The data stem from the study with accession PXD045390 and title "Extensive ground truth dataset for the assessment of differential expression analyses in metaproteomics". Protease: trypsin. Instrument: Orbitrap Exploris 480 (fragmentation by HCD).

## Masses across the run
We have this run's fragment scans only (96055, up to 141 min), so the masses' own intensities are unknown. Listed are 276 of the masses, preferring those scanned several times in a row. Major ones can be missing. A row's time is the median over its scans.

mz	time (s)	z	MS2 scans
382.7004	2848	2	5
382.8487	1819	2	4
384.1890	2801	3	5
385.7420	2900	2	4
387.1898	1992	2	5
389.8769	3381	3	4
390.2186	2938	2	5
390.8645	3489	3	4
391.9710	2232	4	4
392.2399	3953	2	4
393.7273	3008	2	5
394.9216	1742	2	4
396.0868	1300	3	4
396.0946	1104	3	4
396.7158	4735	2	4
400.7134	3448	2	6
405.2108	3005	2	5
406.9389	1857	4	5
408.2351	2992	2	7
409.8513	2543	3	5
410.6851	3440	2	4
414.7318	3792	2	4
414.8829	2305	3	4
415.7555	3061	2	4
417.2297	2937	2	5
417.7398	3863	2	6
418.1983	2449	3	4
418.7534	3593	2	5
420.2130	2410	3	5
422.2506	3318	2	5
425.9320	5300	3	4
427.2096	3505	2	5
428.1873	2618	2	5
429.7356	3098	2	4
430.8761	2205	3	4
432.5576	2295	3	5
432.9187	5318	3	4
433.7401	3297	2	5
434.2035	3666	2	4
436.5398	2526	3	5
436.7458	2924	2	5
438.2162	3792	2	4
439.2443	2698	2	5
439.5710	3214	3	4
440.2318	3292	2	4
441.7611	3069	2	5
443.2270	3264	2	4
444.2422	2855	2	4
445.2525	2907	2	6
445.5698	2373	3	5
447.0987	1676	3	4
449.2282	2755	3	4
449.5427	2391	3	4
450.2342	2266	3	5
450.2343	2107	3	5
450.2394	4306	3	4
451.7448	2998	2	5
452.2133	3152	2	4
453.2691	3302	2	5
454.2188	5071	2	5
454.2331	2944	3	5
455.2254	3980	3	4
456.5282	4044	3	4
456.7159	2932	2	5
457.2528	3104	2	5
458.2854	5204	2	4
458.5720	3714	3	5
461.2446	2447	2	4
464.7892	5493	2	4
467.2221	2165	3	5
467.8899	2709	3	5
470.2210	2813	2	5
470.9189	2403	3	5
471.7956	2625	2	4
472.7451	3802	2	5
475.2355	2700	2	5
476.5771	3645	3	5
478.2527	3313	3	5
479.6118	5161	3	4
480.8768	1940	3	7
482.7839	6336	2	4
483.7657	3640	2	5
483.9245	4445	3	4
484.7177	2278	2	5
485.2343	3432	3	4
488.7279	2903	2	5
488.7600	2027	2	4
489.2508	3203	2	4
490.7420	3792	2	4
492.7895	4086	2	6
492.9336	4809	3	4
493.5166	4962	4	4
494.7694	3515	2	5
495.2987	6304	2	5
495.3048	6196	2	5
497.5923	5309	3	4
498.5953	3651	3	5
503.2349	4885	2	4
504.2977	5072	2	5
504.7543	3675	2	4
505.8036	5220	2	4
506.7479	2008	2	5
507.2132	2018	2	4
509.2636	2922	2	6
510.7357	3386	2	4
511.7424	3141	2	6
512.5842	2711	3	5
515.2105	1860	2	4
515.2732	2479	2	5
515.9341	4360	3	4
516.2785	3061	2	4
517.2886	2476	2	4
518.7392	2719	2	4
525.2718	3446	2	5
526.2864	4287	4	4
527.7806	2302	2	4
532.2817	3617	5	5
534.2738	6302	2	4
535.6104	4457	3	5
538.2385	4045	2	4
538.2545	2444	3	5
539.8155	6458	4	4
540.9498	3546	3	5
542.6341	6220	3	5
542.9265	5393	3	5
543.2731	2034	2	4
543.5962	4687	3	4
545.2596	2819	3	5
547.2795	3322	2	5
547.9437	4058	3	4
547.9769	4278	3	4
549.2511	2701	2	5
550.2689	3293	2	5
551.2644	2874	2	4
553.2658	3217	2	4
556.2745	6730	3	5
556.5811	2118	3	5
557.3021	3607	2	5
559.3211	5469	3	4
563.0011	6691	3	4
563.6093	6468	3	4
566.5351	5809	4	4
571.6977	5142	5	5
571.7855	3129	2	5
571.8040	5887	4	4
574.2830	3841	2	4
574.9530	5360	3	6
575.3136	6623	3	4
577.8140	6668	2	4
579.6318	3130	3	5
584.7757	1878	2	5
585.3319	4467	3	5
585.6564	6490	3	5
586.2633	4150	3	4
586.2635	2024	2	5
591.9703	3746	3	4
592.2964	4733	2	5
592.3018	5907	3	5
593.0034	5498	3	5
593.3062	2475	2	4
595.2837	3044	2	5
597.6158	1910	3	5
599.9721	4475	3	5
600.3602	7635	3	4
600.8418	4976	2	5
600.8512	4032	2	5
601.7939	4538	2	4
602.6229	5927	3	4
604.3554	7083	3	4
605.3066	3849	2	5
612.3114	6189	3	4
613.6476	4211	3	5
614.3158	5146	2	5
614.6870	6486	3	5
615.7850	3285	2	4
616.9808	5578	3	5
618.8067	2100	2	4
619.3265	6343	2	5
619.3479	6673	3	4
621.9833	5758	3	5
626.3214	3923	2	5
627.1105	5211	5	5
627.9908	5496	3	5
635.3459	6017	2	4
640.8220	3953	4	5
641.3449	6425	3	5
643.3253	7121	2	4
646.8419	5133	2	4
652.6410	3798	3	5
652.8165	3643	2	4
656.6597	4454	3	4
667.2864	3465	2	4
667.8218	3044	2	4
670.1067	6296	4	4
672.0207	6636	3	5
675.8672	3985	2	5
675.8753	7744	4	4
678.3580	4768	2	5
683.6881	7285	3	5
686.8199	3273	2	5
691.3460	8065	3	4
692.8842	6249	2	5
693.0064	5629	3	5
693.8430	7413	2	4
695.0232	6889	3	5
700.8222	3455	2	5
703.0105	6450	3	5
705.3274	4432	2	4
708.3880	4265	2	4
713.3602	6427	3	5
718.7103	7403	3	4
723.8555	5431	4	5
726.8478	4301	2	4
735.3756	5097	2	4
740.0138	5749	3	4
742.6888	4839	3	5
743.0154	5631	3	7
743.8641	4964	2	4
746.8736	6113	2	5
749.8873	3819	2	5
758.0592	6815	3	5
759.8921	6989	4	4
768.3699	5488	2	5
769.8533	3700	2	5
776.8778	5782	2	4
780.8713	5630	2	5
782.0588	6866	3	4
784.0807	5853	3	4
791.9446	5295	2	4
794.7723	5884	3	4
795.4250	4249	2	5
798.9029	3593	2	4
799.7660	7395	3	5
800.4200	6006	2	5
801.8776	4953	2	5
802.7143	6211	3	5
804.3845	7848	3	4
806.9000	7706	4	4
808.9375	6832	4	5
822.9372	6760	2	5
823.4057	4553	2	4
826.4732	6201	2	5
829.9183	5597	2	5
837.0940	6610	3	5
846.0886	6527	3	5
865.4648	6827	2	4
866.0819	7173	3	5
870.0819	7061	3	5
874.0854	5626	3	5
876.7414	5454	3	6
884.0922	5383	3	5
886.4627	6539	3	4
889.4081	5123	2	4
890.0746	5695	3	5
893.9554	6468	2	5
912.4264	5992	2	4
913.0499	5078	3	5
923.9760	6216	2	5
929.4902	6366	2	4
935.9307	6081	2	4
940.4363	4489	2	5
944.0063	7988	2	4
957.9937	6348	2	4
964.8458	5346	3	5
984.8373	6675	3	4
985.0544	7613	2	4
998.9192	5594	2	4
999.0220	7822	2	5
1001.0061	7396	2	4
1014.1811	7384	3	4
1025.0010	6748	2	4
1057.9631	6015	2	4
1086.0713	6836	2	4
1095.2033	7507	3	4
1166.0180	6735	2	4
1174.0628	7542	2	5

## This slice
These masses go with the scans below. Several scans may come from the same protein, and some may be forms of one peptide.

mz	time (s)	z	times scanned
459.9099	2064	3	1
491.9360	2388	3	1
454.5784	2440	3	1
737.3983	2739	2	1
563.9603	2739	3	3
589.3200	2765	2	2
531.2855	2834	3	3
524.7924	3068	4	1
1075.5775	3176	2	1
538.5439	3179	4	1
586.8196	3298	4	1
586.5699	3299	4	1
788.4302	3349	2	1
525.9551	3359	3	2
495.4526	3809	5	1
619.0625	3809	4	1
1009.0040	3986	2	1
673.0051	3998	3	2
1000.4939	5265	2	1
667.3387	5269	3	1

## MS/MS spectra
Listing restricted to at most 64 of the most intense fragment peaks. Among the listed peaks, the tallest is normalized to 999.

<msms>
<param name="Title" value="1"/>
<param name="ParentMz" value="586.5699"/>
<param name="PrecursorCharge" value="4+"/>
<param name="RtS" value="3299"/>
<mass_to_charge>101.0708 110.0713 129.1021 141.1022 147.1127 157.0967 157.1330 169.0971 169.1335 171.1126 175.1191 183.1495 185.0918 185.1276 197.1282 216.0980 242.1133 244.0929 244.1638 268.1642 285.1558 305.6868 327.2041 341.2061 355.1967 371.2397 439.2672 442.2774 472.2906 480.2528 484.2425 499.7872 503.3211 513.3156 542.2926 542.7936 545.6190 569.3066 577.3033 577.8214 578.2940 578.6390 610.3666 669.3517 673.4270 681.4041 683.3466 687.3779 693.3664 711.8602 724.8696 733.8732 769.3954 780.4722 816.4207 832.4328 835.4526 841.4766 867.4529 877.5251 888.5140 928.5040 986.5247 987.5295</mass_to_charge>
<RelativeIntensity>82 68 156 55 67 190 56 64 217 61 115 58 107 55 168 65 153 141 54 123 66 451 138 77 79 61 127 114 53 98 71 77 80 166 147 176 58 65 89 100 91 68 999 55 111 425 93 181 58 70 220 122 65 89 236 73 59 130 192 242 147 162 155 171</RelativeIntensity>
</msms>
Fragment matches: 175.1191 = y1 | 371.2397 = y3 | 442.2774 = y4 | 513.3156 = y5 | 610.3666 = y6 | 305.6868 = y6++ | 681.4041 = y7 | 341.2061 = y7++ | 780.4722 = y8 | 877.5251 = y9 | 439.2672 = y9++ | 683.3466 = b11++ | 733.8732 = b12++ | 867.4529 = b15++ | 578.6390 = b15+++ | 724.8696 = b12-H2O++ | 141.1022 = int. AP-CO | 169.0971 = int. AP | 169.1335 = int. PV-CO | 171.1126 = int. VA | 197.1282 = int. PV | 268.1642 = int. PVA
Possible peptides: {"RPM(+15.99)RPEDEKPITPVAPAAPVR": "90%"}
Source protein: Translation initiation factor IF-2 (infB, Q1MN39, Rhizobium johnstonii)
Likely co-fragmented peptide: SPGLESQSPIR, charge 2, m/z 585.81; its peaks: 185.0918 = b2 | 242.1133 = b3 | 355.1967 = b4 | 472.2906 = y4 | 484.2425 = b5 | 687.3779 = y6 | 816.4207 = y7 | 986.5247 = y9

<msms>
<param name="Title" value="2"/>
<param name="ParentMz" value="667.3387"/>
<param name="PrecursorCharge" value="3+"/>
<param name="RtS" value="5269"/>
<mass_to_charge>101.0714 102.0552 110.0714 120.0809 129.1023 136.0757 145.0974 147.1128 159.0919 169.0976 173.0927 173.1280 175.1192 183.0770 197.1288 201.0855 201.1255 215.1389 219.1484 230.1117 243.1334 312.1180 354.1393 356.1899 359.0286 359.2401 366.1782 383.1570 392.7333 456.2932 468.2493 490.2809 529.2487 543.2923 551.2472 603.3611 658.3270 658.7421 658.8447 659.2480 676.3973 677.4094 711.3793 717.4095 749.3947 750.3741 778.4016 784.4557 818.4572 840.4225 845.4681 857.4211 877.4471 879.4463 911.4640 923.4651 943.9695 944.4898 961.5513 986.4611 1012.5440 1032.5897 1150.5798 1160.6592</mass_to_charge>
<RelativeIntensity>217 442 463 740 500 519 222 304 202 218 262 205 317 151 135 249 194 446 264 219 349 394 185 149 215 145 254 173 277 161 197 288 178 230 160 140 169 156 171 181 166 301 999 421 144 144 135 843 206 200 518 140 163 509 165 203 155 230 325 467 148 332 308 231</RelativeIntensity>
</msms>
Fragment matches: 175.1192 = y1 | 543.2923 = y5 | 711.3793 = y7 | 356.1899 = y7++ | 183.0770 = b2 | 312.1180 = b3 | 383.1570 = b4 | 551.2472 = b6 | 101.0714 = immonium Q | 102.0552 = immonium E
Possible peptides: {"(-17.03)-QAEAPAVAEPAATVPAPAEAR": "70%"}
Source protein: a variant or close relative of Translation initiation factor IF-2 (infB, Q1MN39, Rhizobium johnstonii), if the peptide is right

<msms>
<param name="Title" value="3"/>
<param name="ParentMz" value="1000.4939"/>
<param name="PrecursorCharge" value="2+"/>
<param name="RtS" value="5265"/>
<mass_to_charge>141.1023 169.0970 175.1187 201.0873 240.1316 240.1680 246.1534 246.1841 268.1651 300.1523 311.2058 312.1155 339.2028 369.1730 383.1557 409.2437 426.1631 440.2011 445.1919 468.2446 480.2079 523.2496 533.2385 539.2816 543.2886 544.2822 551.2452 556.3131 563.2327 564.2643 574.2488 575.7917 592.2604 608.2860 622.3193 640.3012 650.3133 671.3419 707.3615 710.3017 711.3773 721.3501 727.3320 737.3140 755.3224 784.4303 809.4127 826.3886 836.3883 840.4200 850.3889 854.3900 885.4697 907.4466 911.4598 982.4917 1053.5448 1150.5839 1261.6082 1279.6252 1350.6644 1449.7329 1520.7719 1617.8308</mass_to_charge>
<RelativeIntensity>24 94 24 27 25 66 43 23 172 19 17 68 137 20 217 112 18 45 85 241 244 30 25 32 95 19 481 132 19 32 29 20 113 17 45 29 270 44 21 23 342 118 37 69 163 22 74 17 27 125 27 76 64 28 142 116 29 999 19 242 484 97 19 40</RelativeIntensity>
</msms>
Fragment matches: 175.1187 = y1 | 246.1534 = y2 | 543.2886 = y5 | 711.3773 = y7 | 840.4200 = y8 | 911.4598 = y9 | 982.4917 = y10 | 1150.5839 = y12 | 575.7917 = y12++ | 1279.6252 = y13 | 1350.6644 = y14 | 1449.7329 = y15 | 1520.7719 = y16 | 1617.8308 = y17 | 809.4127 = y17++ | 312.1155 = b3 | 383.1557 = b4 | 480.2079 = b5 | 551.2452 = b6 | 650.3133 = b7 | 721.3501 = b8 | 850.3889 = b9 | 1261.6082 = y13-H2O | 533.2385 = b6-H2O | 523.2496 = a6 | 622.3193 = a7 | 141.1023 = int. AP-CO | 169.0970 = int. AP | 201.0873 = int. AE | 240.1316 = int. APA | 268.1651 = int. PAV | 300.1523 = int. VAE | 339.2028 = int. APAV | 468.2446 = int. PAVAE
Possible peptides: {"(-17.03)-QAEAPAVAEPAAAEPAPAEAR": "99%"}
Source protein: Translation initiation factor IF-2 (infB, Q1MN39, Rhizobium johnstonii)

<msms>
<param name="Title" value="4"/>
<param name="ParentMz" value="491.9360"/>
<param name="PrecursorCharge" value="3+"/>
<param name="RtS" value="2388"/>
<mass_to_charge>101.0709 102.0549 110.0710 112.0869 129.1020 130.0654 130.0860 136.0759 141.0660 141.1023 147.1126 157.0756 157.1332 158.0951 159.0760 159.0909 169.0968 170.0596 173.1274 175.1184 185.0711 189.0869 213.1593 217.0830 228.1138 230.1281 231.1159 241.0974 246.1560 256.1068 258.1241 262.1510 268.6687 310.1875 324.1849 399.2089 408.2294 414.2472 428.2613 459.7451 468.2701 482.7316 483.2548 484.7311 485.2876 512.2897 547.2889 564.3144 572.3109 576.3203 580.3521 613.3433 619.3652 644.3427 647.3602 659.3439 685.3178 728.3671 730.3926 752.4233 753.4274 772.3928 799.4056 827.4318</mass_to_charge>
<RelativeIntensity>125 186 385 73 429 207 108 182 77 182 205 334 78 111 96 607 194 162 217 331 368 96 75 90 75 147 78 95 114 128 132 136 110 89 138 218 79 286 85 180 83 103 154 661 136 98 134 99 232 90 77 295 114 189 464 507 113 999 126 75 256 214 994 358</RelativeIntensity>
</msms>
Fragment matches: 175.1184 = y1 | 246.1560 = y2 | 414.2472 = y4 | 485.2876 = y5 | 572.3109 = y6 | 659.3439 = y7 | 730.3926 = y8 | 827.4318 = y9 | 169.0968 = b2 | 647.3602 = b6 | 324.1849 = b6++ | 408.2294 = b8++ | 158.0951 = y1-NH3 | 644.3427 = y13-H2O++ | 141.1023 = a2 | 619.3652 = a6 | 576.3203 = int. PRPPQ | 101.0709 = immonium Q | 112.0869 = immonium R-NH3
Possible peptides: {"APRPPQPASSAPAAR": "99%"}
Source protein: Translation initiation factor IF-2 (infB, Q1MN39, Rhizobium johnstonii)

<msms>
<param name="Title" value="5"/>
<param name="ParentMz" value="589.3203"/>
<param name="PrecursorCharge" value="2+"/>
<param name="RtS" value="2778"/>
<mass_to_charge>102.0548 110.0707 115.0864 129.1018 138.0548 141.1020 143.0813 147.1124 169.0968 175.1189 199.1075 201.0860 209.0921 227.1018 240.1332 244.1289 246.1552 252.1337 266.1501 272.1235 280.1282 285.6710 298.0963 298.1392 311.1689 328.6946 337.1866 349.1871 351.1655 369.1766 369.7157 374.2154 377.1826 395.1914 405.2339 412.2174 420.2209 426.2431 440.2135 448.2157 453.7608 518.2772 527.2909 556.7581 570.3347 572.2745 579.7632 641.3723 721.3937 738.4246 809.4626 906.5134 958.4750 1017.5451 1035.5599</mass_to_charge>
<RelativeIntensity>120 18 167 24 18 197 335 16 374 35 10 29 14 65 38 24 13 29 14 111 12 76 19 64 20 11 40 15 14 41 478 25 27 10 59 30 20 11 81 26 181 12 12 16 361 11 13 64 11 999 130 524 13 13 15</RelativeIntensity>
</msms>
Fragment matches: 175.1189 = y1 | 246.1552 = y2 | 374.2154 = y3 | 570.3347 = y5 | 641.3723 = y6 | 738.4246 = y7 | 369.7157 = y7++ | 809.4626 = y8 | 405.2339 = y8++ | 906.5134 = y9 | 453.7608 = y9++ | 1035.5599 = y10 | 518.2772 = y10++ | 143.0813 = b2 | 272.1235 = b3 | 369.1766 = b4 | 440.2135 = b5 | 721.3937 = y7-NH3 | 1017.5451 = y10-H2O | 351.1655 = b4-H2O | 115.0864 = a2 | 244.1289 = a3 | 412.2174 = a5 | 141.1020 = int. PA-CO | 169.0968 = int. PA | 199.1075 = int. EP-CO | 201.0860 = int. AE | 209.0921 = int. EP-H2O | 227.1018 = int. EP | 240.1332 = int. APA | 266.1501 = int. PAP | 280.1282 = int. AEP-H2O | 298.1392 = int. AEP | 337.1866 = int. PAPA | 395.1914 = int. EPAP | 102.0548 = immonium E
Possible peptides: {"AAEPAPAPVQAR": "99%"}
Source protein: Translation initiation factor IF-2 (infB, Q1MN39, Rhizobium johnstonii)

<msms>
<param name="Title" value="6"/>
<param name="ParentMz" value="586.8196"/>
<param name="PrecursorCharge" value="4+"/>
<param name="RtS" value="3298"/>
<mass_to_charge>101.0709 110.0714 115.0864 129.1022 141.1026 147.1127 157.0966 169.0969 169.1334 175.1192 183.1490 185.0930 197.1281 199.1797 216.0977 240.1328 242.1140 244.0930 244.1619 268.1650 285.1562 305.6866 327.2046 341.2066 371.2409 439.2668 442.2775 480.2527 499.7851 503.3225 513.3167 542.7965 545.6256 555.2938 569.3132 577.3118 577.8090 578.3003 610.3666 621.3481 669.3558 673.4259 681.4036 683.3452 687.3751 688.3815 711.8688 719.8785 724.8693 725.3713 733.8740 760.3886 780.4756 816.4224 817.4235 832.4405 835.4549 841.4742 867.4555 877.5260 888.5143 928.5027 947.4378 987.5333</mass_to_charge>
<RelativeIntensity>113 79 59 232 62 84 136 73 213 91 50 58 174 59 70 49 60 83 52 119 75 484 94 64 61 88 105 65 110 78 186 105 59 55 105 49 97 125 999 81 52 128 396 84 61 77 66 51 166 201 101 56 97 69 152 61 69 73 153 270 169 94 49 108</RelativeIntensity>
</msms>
Fragment matches: 175.1192 = y1 | 371.2409 = y3 | 442.2775 = y4 | 513.3167 = y5 | 610.3666 = y6 | 305.6866 = y6++ | 681.4036 = y7 | 341.2066 = y7++ | 780.4756 = y8 | 877.5260 = y9 | 439.2668 = y9++ | 683.3452 = b11++ | 733.8740 = b12++ | 867.4555 = b15++ | 724.8693 = b12-H2O++ | 141.1026 = int. AP-CO | 169.0969 = int. AP | 169.1334 = int. PV-CO | 197.1281 = int. PV | 240.1328 = int. APA | 268.1650 = int. PVA | 725.3713 = b12-H2O++ iso1
Possible peptides: {"RPM(+15.99)RPEDEKPITPVAPAAPVR picked at isotope +1": "90%"}
Source protein: Translation initiation factor IF-2 (infB, Q1MN39, Rhizobium johnstonii)

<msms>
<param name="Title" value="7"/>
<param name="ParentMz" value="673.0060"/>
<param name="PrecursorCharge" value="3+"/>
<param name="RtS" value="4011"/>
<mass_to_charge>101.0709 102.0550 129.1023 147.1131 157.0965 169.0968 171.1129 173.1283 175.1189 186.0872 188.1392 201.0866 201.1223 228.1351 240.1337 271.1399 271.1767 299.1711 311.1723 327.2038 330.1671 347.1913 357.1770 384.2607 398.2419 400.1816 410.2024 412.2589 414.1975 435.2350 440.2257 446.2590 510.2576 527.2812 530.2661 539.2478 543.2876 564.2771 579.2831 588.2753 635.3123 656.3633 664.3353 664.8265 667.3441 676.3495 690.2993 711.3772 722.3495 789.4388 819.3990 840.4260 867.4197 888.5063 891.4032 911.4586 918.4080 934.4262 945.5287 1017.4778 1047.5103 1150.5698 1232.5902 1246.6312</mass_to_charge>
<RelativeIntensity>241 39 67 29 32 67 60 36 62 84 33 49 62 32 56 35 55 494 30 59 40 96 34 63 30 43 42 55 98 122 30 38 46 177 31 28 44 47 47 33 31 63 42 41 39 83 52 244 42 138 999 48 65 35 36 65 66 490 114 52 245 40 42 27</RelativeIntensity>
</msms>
Relative to scan 3, the neutral mass is about 17.02 Da heavier. Shared peaks include scan 3's y1, y5, y7, y8 and y9. Shifted by that mass: that scan's b4 to 400.1816, b7 to 667.3441, b9 to 867.4197.
Fragment matches: 175.1189 = y1 | 543.2876 = y5 | 711.3772 = y7 | 840.4260 = y8 | 911.4586 = y9 | 400.1816 = b4 | 667.3441 = b7 | 867.4197 = b9 | 347.1913 = y7-H2O++ | 101.0709 = a1 | 102.0550 = immonium E
Possible peptides: {"QAEAPAVAEPAAAEPAPAEAR": "90%"}
Source protein: Translation initiation factor IF-2 (infB, Q1MN39, Rhizobium johnstonii)

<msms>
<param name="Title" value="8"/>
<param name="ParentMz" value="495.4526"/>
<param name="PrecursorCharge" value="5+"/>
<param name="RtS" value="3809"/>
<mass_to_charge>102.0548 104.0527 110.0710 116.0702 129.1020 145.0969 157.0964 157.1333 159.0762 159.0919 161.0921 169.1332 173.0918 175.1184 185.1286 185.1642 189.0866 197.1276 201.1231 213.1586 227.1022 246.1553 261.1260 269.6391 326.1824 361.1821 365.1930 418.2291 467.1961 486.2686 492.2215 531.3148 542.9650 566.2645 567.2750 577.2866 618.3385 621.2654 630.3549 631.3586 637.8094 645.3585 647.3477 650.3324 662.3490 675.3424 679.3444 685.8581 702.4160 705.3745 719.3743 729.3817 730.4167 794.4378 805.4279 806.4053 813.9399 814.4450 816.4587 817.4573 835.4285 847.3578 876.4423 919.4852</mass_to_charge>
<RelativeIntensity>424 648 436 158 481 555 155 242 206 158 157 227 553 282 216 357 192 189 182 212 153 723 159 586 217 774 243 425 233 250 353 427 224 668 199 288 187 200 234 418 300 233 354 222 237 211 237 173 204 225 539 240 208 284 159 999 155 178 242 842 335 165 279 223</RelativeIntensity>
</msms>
Fragment matches: 175.1184 = y1 | 246.1553 = y2 | 361.1821 = y3 | 492.2215 = y4 | 621.2654 = y5 | 847.3578 = y7 | 645.3585 = b11++ | 813.9399 = b14++ | 542.9650 = b14+++ | 705.3745 = b12-NH3++ | 805.4279 = b14-NH3++ | 365.1930 = int. LNH | 102.0548 = immonium E | 104.0527 = immonium M | 110.0710 = immonium H | 814.4450 = b14++ iso1
Possible peptides: {"QNDRPRPVVLNHLSPEEMDAR": "90%"}
Source protein: Translation initiation factor IF-2 (infB, Q1MN39, Rhizobium johnstonii)
Likely co-fragmented peptide: GSHNAVLSGMLAAEK, charge 3, m/z 495.59; its peaks: 418.2291 = y4 | 467.1961 = b5 | 531.3148 = y5 | 566.2645 = b6 | 662.3490 = y6 | 719.3743 = y7 | 806.4053 = y8 | 919.4852 = y9

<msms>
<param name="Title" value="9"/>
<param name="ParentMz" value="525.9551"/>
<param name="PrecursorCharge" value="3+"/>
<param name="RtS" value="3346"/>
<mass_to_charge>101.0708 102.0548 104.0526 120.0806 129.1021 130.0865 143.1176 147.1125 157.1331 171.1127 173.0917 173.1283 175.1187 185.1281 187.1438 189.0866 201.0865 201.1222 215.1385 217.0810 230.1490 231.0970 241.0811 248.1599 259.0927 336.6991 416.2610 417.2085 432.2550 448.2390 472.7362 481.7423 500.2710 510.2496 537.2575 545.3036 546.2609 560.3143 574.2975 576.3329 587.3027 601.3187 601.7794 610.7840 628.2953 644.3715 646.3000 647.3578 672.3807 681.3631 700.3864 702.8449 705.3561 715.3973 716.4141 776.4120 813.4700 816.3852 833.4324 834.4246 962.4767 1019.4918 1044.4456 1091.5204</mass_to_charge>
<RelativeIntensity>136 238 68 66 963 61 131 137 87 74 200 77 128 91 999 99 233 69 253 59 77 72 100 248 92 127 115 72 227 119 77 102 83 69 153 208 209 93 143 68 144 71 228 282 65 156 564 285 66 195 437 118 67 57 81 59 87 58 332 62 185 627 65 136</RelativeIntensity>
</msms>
Fragment matches: 175.1187 = y1 | 432.2550 = y4 | 560.3143 = y5 | 1019.4918 = y10 | 510.2496 = y10++ | 574.2975 = y11++ | 681.3631 = y13++ | 215.1385 = b2 | 601.3187 = b12++ | 187.1438 = a2 | 101.0708 = immonium Q | 104.0526 = immonium M
Possible peptides: {"TLTLKPSGMSQGTVR": "99%"}
Source protein: Translation initiation factor IF-2 (infB, Q1MN39, Rhizobium johnstonii)
Likely co-fragmented peptide: VTKEELLAEEEGEAKAETK, charge 4, m/z 526.77; its peaks: 147.1125 = y1 | 201.1222 = b2 | 248.1599 = y2 | 448.2390 = y4 | 576.3329 = y5 | 587.3027 = b5 | 700.3864 = b6 | 776.4120 = y7 | 813.4700 = b7 | 833.4324 = y8 | 962.4767 = y9 | 1091.5204 = y10

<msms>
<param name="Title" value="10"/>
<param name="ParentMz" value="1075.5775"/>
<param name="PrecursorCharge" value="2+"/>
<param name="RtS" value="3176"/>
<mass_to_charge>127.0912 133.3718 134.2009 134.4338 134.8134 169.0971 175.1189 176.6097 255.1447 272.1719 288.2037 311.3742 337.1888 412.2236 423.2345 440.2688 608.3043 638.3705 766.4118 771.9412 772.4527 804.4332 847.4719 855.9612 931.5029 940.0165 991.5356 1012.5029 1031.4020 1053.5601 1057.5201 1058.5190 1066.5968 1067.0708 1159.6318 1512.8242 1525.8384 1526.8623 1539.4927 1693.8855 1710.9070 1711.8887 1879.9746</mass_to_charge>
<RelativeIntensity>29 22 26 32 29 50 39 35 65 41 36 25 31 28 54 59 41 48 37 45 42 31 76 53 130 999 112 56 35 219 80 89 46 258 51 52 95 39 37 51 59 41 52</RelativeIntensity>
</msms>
Fragment matches: 175.1189 = y1 | 272.1719 = y2 | 440.2688 = y4 | 638.3705 = y6 | 766.4118 = y7 | 991.5356 = y9 | 771.9412 = y14++ | 940.0165 = y18++ | 608.3043 = b7 | 804.4332 = b9 | 1159.6318 = b12 | 1512.8242 = b15 | 1710.9070 = b17 | 855.9612 = b17++ | 255.1447 = y2-NH3 | 423.2345 = y4-NH3 | 1525.8384 = y14-NH3 | 847.4719 = y16-NH3++ | 931.5029 = y18-NH3++ | 1693.8855 = b17-NH3 | 1066.5968 = parent-H2O++ | 1067.0708 = parent-NH3++ | 169.0971 = int. PA | 337.1888 = int. PAPA
Possible peptides: {"AAEPAPAPVQARPQQPTPAPR": "90%"}
Source protein: Translation initiation factor IF-2 (infB, Q1MN39, Rhizobium johnstonii)

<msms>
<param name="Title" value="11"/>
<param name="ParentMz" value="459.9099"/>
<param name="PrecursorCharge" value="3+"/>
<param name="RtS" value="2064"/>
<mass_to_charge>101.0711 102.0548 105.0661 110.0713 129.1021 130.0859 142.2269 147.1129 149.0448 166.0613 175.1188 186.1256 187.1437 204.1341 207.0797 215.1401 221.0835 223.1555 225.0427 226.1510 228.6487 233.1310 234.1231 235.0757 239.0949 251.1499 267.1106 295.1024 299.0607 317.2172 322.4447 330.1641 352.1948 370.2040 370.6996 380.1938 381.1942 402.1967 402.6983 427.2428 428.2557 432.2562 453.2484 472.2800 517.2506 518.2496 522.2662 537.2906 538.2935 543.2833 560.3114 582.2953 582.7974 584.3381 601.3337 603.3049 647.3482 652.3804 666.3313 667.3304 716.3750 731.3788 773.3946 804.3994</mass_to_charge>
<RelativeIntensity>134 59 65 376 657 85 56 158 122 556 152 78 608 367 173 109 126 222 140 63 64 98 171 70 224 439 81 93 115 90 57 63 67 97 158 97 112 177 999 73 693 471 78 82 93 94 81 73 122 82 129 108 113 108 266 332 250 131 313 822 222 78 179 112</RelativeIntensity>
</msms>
Compared with scan 9, the neutral mass is about 198.14 Da lighter. The peaks in common include scan 9's b2, y1, y4 and y5. Moved by the same mass, divided by the ion's charge: scan 9's y13++ to 582.2953 (y11++ here).
Fragment matches: 175.1188 = y1 | 432.2562 = y4 | 560.3114 = y5 | 647.3482 = y6 | 518.2496 = y10++ | 582.2953 = y11++ | 215.1401 = b2 | 584.3381 = b6 | 731.3788 = b7 | 543.2833 = y5-NH3 | 187.1437 = a2 | 101.0711 = immonium Q | 582.7974 = y11++ iso1
Possible peptides: {"TLKPSGM(+15.99)SQGTVR": "99%"}
Source protein: Translation initiation factor IF-2 (infB, Q1MN39, Rhizobium johnstonii)

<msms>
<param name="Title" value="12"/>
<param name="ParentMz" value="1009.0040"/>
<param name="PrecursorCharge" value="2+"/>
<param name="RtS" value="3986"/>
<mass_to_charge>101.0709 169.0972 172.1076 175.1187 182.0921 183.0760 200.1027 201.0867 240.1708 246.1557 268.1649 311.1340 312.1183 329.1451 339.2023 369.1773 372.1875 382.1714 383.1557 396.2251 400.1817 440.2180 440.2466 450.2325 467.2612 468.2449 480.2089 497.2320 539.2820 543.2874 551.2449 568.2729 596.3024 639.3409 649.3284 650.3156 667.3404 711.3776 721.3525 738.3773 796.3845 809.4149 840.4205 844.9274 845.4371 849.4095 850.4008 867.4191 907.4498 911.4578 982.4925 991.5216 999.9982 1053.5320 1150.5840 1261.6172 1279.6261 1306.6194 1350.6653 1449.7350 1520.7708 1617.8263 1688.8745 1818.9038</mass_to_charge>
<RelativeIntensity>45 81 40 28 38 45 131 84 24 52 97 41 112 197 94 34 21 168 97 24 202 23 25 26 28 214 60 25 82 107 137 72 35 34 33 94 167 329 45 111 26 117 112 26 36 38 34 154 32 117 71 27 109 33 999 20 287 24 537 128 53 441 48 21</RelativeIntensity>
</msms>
Same neutral mass as scan 7, in a different charge state and at about the same time. Shared peaks include scan 7's b4, b7, b9, y1, y5, y7, y8 and y9.
Fragment matches: 175.1187 = y1 | 246.1557 = y2 | 543.2874 = y5 | 711.3776 = y7 | 840.4205 = y8 | 911.4578 = y9 | 982.4925 = y10 | 1053.5320 = y11 | 1150.5840 = y12 | 1279.6261 = y13 | 1350.6653 = y14 | 1449.7350 = y15 | 1520.7708 = y16 | 1617.8263 = y17 | 809.4149 = y17++ | 844.9274 = y18++ | 200.1027 = b2 | 329.1451 = b3 | 400.1817 = b4 | 497.2320 = b5 | 568.2729 = b6 | 667.3404 = b7 | 738.3773 = b8 | 867.4191 = b9 | 1306.6194 = b14 | 1261.6172 = y13-H2O | 182.0921 = b2-H2O | 183.0760 = b2-NH3 | 311.1340 = b3-H2O | 312.1183 = b3-NH3 | 382.1714 = b4-H2O | 383.1557 = b4-NH3 | 480.2089 = b5-NH3 | 551.2449 = b6-NH3 | 649.3284 = b7-H2O | 650.3156 = b7-NH3 | 721.3525 = b8-NH3 | 849.4095 = b9-H2O | 850.4008 = b9-NH3 | 101.0709 = a1 | 172.1076 = a2 | 372.1875 = a4 | 639.3409 = a7 | 999.9982 = parent-H2O++ | 169.0972 = int. AP | 201.0867 = int. AE | 268.1649 = int. PAV | 339.2023 = int. APAV | 369.1773 = int. AEAP | 468.2449 = int. PAVAE
Possible peptides: {"QAEAPAVAEPAAAEPAPAEAR": "99%"}
Source protein: Translation initiation factor IF-2 (infB, Q1MN39, Rhizobium johnstonii)

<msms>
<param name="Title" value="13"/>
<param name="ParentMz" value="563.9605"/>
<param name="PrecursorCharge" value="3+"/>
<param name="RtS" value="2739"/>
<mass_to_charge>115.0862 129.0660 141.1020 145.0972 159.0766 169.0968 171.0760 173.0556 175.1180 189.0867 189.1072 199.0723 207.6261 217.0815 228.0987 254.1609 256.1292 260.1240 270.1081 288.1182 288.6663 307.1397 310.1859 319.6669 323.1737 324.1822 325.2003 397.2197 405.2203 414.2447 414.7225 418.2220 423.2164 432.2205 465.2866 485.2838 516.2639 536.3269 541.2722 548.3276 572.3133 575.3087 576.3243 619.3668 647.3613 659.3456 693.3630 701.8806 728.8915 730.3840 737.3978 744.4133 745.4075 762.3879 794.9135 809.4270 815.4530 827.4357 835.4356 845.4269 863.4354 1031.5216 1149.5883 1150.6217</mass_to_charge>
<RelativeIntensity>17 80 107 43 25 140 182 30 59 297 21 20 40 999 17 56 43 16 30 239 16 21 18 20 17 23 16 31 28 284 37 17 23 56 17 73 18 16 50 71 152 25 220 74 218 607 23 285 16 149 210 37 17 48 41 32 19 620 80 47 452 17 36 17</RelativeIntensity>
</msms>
Compared with scan 4, this peptide measures about 216.07 Da heavier. Recurring here: scan 4's y1, y4, y5, y6, y7, y8 and y9. Moved by the same mass, divided by the ion's charge: that scan's b6 to 863.4354 (b8 here), b6++ to 432.2205 (b8++ here), b8++ to 516.2639 (b10++ here).
Fragment matches: 175.1180 = y1 | 414.2447 = y4 | 207.6261 = y4++ | 485.2838 = y5 | 572.3133 = y6 | 659.3456 = y7 | 730.3840 = y8 | 827.4357 = y9 | 1149.5883 = y12 | 575.3087 = y12++ | 701.8806 = y14++ | 737.3978 = y15++ | 794.9135 = y16++ | 217.0815 = b2 | 288.1182 = b3 | 541.2722 = b5 | 319.6669 = b6++ | 863.4354 = b8 | 432.2205 = b8++ | 1031.5216 = b10 | 516.2639 = b10++ | 397.2197 = y4-NH3 | 809.4270 = y9-H2O | 405.2203 = y9-H2O++ | 693.3630 = y14-NH3++ | 728.8915 = y15-NH3++ | 199.0723 = b2-H2O | 270.1081 = b3-H2O | 845.4269 = b8-H2O | 423.2164 = b8-H2O++ | 189.0867 = a2 | 260.1240 = a3 | 835.4356 = a8 | 141.1020 = int. AP-CO | 159.0766 = int. AS | 169.0968 = int. AP | 254.1609 = int. PR | 256.1292 = int. PAS | 325.2003 = int. APR | 576.3243 = int. PRPPQ
Possible peptides: {"TDAPRPPQPASSAPAAR": "99%"}
Source protein: Translation initiation factor IF-2 (infB, Q1MN39, Rhizobium johnstonii)

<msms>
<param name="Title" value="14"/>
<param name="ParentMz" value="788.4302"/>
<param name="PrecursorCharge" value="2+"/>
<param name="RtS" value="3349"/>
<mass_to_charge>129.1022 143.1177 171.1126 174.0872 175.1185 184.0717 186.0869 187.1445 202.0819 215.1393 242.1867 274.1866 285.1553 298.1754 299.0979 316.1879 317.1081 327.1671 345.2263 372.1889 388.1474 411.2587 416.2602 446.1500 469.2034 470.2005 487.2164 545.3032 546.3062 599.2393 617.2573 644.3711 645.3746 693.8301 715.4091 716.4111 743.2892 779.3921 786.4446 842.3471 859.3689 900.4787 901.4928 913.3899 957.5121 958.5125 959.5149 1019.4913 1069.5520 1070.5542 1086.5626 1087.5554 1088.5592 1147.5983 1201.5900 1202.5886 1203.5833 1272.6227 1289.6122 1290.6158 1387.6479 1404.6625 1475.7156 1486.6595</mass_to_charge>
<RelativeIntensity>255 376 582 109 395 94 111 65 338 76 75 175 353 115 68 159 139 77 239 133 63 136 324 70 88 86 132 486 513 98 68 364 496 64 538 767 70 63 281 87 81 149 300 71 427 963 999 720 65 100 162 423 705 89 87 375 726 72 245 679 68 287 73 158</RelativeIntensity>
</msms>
Same neutral mass as scan 9, in a different charge state and at about the same time. Shared peaks include scan 9's b2, y1 and y10.
Fragment matches: 175.1185 = y1 | 274.1866 = y2 | 1019.4913 = y10 | 1147.5983 = y11 | 215.1393 = b2 | 316.1879 = b3 | 298.1754 = b3-H2O | 411.2587 = b4-H2O | 187.1445 = a2
Possible peptides: {"TLTLKPSGMSQGTVR": "90%"}
Source protein: Translation initiation factor IF-2 (infB, Q1MN39, Rhizobium johnstonii)
Likely co-fragmented peptide: VANSDEGNAAVEAAVR, charge 2, m/z 786.88; its peaks: 171.1126 = b2 | 285.1553 = b3 | 345.2263 = y3 | 372.1889 = b4 | 416.2602 = y4 | 487.2164 = b5 | 545.3032 = y5 | 644.3711 = y6 | 715.4091 = y7 | 786.4446 = y8 | 957.5121 = y10

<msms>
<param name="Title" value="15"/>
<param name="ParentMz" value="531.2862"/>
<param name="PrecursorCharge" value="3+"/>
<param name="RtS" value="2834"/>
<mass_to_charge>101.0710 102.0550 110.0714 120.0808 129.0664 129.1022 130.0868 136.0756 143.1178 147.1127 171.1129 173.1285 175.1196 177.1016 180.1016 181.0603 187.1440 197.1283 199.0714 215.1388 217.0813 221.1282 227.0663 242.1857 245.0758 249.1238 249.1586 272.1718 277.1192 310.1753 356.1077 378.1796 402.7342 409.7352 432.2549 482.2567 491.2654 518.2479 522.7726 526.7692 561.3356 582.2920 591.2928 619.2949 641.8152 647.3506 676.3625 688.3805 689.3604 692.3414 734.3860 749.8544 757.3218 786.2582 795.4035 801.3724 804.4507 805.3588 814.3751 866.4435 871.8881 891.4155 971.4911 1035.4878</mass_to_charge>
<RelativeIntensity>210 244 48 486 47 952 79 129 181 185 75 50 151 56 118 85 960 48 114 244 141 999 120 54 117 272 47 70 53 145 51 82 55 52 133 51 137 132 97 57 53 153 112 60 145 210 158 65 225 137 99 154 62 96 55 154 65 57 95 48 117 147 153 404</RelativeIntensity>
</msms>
Relative to scan 14, this peptide measures about 15.99 Da heavier. Shared peaks include scan 14's b2 and y1. Shifted by that mass: scan 14's y10 to 1035.4878.
Fragment matches: 175.1196 = y1 | 432.2549 = y4 | 647.3506 = y6 | 1035.4878 = y10 | 518.2479 = y10++ | 582.2920 = y11++ | 689.3604 = y13++ | 215.1388 = b2 | 971.4911 = y10-CH4SO | 197.1283 = b2-H2O | 187.1440 = a2 | 101.0710 = immonium Q
Possible peptides: {"TLTLKPSGM(+15.99)SQGTVR": "90%"}
Source protein: Translation initiation factor IF-2 (infB, Q1MN39, Rhizobium johnstonii)

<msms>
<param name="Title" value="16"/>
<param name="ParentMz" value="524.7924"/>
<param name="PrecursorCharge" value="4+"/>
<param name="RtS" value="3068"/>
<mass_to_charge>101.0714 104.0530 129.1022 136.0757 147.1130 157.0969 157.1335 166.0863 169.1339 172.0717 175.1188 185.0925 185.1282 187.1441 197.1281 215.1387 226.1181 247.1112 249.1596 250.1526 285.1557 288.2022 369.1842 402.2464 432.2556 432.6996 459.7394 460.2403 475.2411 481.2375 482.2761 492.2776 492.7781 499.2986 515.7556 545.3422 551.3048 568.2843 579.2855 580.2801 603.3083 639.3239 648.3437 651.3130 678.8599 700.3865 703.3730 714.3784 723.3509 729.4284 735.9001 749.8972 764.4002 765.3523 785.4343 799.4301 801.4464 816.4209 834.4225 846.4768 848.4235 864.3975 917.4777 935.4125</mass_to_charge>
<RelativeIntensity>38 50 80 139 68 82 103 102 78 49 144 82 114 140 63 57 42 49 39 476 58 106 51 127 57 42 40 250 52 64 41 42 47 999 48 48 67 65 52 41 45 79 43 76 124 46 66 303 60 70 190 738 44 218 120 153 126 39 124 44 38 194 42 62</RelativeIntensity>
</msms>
Fragment matches: 175.1188 = y1 | 402.2464 = y4 | 499.2986 = y5 | 250.1526 = y5++ | 369.1842 = b3 | 568.2843 = b6 | 639.3239 = b7 | 678.8599 = b15++ | 714.3784 = b16++ | 749.8972 = b17++ | 799.4301 = b18++ | 482.2761 = y5-NH3 | 169.1339 = int. VP-CO | 197.1281 = int. VP | 226.1181 = int. GAP
Possible peptides: {"RPDAAGAPAARPAPGAAVPGAVR": "90%"}
Source protein: Translation initiation factor IF-2 (infB, Q1MN39, Rhizobium johnstonii)

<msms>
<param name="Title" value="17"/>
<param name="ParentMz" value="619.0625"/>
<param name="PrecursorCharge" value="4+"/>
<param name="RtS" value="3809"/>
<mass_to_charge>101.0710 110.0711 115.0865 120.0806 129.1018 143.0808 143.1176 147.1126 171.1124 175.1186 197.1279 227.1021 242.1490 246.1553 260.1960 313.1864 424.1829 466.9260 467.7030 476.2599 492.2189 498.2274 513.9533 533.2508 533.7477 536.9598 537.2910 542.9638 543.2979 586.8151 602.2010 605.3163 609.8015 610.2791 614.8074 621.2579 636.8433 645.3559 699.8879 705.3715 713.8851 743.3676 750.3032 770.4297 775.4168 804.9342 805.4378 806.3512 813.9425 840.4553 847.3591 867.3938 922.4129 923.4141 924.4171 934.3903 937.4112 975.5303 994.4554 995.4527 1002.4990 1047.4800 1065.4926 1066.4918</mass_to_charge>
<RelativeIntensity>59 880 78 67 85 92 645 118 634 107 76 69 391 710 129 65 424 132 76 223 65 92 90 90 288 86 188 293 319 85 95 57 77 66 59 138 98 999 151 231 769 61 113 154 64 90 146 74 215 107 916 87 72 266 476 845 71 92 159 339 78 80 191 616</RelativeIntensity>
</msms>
Same neutral mass as scan 8, at another charge and at about the same time. The peaks in common include that scan's b11++, b14++, b14+++, y1, y2, y4, y5 and y7.
Fragment matches: 175.1186 = y1 | 246.1553 = y2 | 492.2189 = y4 | 621.2579 = y5 | 750.3032 = y6 | 847.3591 = y7 | 424.1829 = y7++ | 934.3903 = y8 | 467.7030 = y8++ | 1047.4800 = y9 | 645.3559 = b11++ | 713.8851 = b12++ | 476.2599 = b12+++ | 770.4297 = b13++ | 513.9533 = b13+++ | 813.9425 = b14++ | 542.9638 = b14+++ | 743.3676 = b19+++ | 636.8433 = b11-NH3++ | 705.3715 = b12-NH3++ | 804.9342 = b14-H2O++ | 101.0710 = a1 | 614.8074 = parent-NH3++++ | 197.1279 = int. PV | 227.1021 = int. PE | 110.0711 = immonium H | 543.2979 = b14+++ iso1 | 805.4378 = b14-H2O++ iso1
Possible peptides: {"QNDRPRPVVLNHLSPEEMDAR": "90%"}
Source protein: Translation initiation factor IF-2 (infB, Q1MN39, Rhizobium johnstonii)

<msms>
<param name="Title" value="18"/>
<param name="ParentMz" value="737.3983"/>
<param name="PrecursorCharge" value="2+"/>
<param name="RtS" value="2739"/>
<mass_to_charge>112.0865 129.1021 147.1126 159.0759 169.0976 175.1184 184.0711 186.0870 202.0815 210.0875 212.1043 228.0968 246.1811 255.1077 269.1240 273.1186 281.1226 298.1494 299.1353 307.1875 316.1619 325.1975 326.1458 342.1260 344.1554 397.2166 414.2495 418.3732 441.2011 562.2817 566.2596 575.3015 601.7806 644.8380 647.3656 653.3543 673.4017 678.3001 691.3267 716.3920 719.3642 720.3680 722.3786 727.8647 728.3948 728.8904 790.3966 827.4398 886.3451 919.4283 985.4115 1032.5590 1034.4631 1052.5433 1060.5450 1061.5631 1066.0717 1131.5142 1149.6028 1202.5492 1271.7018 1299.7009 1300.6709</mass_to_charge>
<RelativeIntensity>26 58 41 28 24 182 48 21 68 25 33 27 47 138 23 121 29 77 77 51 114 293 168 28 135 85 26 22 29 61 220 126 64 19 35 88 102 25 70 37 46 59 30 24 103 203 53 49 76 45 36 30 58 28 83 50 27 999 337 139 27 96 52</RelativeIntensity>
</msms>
The same neutral mass as scan 4, in a different charge state, but 6 min later. Recurring here: that scan's b2, b6, y1, y4 and y9.
Fragment matches: 175.1184 = y1 | 414.2495 = y4 | 827.4398 = y9 | 1052.5433 = y11 | 1149.6028 = y12 | 575.3015 = y12++ | 653.3543 = y13++ | 169.0976 = b2 | 325.1975 = b3 | 647.3656 = b6 | 1060.5450 = b11 | 1299.7009 = b14 | 397.2166 = y4-NH3 | 644.8380 = y13-NH3++ | 307.1875 = b3-H2O | 1032.5590 = a11 | 728.3948 = parent-H2O++ | 728.8904 = parent-NH3++ | 112.0865 = immonium R-NH3
Possible peptides: {"APRPPQPASSAPAAR": "80%"}
Source protein: Translation initiation factor IF-2 (infB, Q1MN39, Rhizobium johnstonii), if the peptide is right

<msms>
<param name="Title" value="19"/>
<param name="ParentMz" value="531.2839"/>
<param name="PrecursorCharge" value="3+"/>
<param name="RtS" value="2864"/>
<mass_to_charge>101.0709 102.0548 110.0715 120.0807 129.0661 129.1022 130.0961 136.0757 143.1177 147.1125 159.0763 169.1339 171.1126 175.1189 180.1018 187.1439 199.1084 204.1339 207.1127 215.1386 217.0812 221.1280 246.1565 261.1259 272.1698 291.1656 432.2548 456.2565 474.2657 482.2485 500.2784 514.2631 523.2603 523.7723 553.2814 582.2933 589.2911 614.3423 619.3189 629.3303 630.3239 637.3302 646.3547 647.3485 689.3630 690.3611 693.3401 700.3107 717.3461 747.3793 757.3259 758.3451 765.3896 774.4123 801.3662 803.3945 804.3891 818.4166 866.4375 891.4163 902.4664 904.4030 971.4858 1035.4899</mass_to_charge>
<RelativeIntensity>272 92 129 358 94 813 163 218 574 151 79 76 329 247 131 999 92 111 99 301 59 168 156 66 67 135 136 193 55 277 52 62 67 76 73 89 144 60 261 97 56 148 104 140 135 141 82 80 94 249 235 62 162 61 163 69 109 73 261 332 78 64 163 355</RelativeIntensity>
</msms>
Same precursor as scan 15. Shared peaks include scan 15's b2, y1, y4, y6, y10, y11++ and y13++.
Fragment matches: 175.1189 = y1 | 432.2548 = y4 | 647.3485 = y6 | 1035.4899 = y10 | 582.2933 = y11++ | 689.3630 = y13++ | 215.1386 = b2 | 629.3303 = y6-H2O | 630.3239 = y6-NH3 | 971.4858 = y10-CH4SO | 187.1439 = a2 | 101.0709 = immonium Q
Possible peptides: {"TLTLKPSGM(+15.99)SQGTVR": "80%"}
Source protein: Translation initiation factor IF-2 (infB, Q1MN39, Rhizobium johnstonii), if the peptide is right

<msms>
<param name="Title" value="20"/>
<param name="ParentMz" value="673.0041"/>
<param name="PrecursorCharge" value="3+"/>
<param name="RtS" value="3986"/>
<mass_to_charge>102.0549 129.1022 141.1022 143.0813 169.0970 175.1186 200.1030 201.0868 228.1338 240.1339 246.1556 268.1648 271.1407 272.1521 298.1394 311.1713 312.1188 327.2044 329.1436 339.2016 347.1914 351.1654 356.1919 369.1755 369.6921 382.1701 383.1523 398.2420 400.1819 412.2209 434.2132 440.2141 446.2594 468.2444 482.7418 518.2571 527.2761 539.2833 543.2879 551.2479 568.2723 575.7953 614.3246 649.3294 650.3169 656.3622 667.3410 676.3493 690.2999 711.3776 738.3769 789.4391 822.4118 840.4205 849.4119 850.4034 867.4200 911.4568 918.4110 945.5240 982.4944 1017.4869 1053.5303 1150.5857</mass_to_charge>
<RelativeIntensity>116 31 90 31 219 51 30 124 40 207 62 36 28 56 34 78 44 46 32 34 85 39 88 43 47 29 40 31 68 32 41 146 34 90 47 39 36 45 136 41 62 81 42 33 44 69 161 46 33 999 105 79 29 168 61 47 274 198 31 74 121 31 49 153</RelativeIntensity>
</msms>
The same neutral mass as scan 12, at another charge and at about the same time. The peaks in common include that scan's y2, y5, y7, y8, y9, y10, y11 and y12.
Fragment matches: 175.1186 = y1 | 246.1556 = y2 | 543.2879 = y5 | 614.3246 = y6 | 711.3776 = y7 | 356.1919 = y7++ | 840.4205 = y8 | 911.4568 = y9 | 982.4944 = y10 | 1053.5303 = y11 | 1150.5857 = y12 | 575.7953 = y12++ | 200.1030 = b2 | 329.1436 = b3 | 400.1819 = b4 | 568.2723 = b6 | 667.3410 = b7 | 738.3769 = b8 | 867.4200 = b9 | 347.1914 = y7-H2O++ | 822.4118 = y8-H2O | 482.7418 = y10-H2O++ | 312.1188 = b3-NH3 | 382.1701 = b4-H2O | 383.1523 = b4-NH3 | 551.2479 = b6-NH3 | 649.3294 = b7-H2O | 650.3169 = b7-NH3 | 849.4119 = b9-H2O | 141.1022 = int. AP-CO | 143.0813 = int. AA | 169.0970 = int. AP | 201.0868 = int. AE | 240.1339 = int. APA | 268.1648 = int. PAV | 298.1394 = int. EAP | 311.1713 = int. PAAA | 339.2016 = int. APAV | 369.1755 = int. AEAP | 440.2141 = int. PAAAE | 468.2444 = int. PAVAE | 102.0549 = immonium E
Possible peptides: {"QAEAPAVAEPAAAEPAPAEAR": "99%"}
Source protein: Translation initiation factor IF-2 (infB, Q1MN39, Rhizobium johnstonii)
Likely co-fragmented peptide: VGNEGVITVEEAK, charge 2, m/z 672.85; its peaks: 271.1407 = b3 | 676.3493 = y6 | 789.4391 = y7 | 945.5240 = y9

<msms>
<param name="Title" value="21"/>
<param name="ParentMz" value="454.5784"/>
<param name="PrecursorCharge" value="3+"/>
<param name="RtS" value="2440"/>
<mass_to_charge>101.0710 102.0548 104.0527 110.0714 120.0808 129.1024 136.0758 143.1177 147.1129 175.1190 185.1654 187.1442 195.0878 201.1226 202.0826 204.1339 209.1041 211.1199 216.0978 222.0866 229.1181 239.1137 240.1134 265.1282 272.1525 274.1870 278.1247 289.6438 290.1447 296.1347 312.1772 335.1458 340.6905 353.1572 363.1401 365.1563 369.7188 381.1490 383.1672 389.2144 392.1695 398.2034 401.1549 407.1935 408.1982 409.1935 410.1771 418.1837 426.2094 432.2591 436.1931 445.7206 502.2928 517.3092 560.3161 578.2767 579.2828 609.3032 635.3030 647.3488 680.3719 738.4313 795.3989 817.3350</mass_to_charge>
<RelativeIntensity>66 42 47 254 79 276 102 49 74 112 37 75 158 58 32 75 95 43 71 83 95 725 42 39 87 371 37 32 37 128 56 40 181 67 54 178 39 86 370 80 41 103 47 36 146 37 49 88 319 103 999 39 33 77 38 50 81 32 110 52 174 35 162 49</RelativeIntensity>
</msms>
Relative to scan 11, the neutral mass is about 15.99 Da lighter. Shared peaks include that scan's y1, y4, y5 and y6.
Fragment matches: 175.1190 = y1 | 274.1870 = y2 | 432.2591 = y4 | 560.3161 = y5 | 647.3488 = y6 | 187.1442 = a2 | 101.0710 = immonium Q | 104.0527 = immonium M
Possible peptides: {"TLKPSGMSQGTVR": "65%"}
Source protein: Translation initiation factor IF-2 (infB, Q1MN39, Rhizobium johnstonii), if the peptide is right

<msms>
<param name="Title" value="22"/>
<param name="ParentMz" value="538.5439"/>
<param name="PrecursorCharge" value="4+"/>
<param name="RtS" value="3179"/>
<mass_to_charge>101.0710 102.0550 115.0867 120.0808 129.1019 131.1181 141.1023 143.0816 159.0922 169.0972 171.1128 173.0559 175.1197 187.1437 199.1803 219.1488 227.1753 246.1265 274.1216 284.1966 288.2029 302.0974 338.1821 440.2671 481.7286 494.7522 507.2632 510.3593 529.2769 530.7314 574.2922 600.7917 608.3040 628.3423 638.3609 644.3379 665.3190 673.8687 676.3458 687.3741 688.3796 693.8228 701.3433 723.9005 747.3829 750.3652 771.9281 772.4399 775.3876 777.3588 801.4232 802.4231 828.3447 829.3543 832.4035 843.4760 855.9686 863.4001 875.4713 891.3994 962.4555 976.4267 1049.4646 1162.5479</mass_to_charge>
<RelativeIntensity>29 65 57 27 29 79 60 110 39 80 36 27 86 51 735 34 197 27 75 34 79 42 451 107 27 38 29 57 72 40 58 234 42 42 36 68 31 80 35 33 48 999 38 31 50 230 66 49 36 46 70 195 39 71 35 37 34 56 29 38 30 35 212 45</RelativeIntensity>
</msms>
Fragment matches: 175.1197 = y1 | 440.2671 = y4 | 638.3609 = y6 | 673.8687 = y12++ | 771.9281 = y14++ | 855.9686 = y16++ | 143.0816 = b2 | 608.3040 = b7 | 115.0867 = a2 | 101.0710 = immonium Q | 102.0550 = immonium E
Possible peptides: {"AAEPAPAPVQARPQQPTPAPR picked at isotope +1": "70%"}
Source protein: Translation initiation factor IF-2 (infB, Q1MN39, Rhizobium johnstonii), if the peptide is right

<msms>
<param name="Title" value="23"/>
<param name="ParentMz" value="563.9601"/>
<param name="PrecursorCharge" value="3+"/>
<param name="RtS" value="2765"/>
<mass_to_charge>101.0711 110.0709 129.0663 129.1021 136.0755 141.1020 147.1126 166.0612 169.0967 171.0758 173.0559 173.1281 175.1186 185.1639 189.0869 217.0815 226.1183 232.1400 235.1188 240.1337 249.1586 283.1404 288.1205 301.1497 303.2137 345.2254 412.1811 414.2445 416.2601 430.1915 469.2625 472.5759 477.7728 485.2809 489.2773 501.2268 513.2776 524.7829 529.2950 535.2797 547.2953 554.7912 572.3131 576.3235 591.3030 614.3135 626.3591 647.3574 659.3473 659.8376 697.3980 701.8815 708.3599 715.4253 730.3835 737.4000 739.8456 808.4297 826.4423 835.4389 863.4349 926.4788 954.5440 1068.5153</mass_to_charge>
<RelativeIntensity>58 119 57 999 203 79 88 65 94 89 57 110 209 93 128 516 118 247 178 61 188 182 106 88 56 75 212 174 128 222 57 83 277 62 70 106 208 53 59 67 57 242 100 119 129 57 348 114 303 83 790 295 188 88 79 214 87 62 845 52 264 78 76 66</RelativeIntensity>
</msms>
The same precursor as scan 13 and at about the same time. Shared peaks include that scan's y1, y4, y5, y6, y7, y8, y14++ and y15++.
Fragment matches: 175.1186 = y1 | 414.2445 = y4 | 485.2809 = y5 | 572.3131 = y6 | 659.3473 = y7 | 730.3835 = y8 | 701.8815 = y14++ | 737.4000 = y15++ | 217.0815 = b2 | 288.1205 = b3 | 863.4349 = b8 | 189.0869 = a2 | 835.4389 = a8 | 240.1337 = int. APA | 576.3235 = int. PRPPQ | 101.0711 = immonium Q
Possible peptides: {"TDAPRPPQPASSAPAAR": "99%"}
Source protein: Translation initiation factor IF-2 (infB, Q1MN39, Rhizobium johnstonii)

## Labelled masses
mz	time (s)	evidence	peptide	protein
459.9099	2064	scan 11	TLKPSGM(+15.99)SQGTVR	infB
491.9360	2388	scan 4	APRPPQPASSAPAAR	infB
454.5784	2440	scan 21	TLKPSGMSQGTVR (uncertain)	infB, if the peptide is right
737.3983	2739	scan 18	APRPPQPASSAPAAR (uncertain)	infB, if the peptide is right
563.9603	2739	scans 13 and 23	TDAPRPPQPASSAPAAR	infB
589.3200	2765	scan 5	AAEPAPAPVQAR	infB
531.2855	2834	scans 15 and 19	TLTLKPSGM(+15.99)SQGTVR	infB
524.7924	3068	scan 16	RPDAAGAPAARPAPGAAVPGAVR	infB
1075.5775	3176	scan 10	AAEPAPAPVQARPQQPTPAPR	infB
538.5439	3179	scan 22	AAEPAPAPVQARPQQPTPAPR picked at isotope +1 (uncertain)	infB, if the peptide is right
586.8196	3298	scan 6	RPM(+15.99)RPEDEKPITPVAPAAPVR picked at isotope +1	infB
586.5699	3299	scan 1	RPM(+15.99)RPEDEKPITPVAPAAPVR	infB
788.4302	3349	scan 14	TLTLKPSGMSQGTVR	infB
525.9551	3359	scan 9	TLTLKPSGMSQGTVR	infB
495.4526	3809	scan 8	QNDRPRPVVLNHLSPEEMDAR	infB
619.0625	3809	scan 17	QNDRPRPVVLNHLSPEEMDAR	infB
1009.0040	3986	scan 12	QAEAPAVAEPAAAEPAPAEAR	infB
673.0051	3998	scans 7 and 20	QAEAPAVAEPAAAEPAPAEAR	infB
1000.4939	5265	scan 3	(-17.03)-QAEAPAVAEPAAAEPAPAEAR	infB
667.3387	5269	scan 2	(-17.03)-QAEAPAVAEPAATVPAPAEAR (uncertain)	a variant or close relative of infB, if the peptide is right

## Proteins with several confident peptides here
- Scans 1, 3, 4, 5, 6, 7, 8, 9, 10, 11, 12, 13, 14, 15, 16, 17, 20 and 23: 10 peptides of Translation initiation factor IF-2 (infB, Q1MN39, Rhizobium johnstonii). These scans cover residues 17-31, 50-91, 114-134 and 185-245 of its 917 residues. Scans 2, 18, 19, 21 and 22 may belong here too.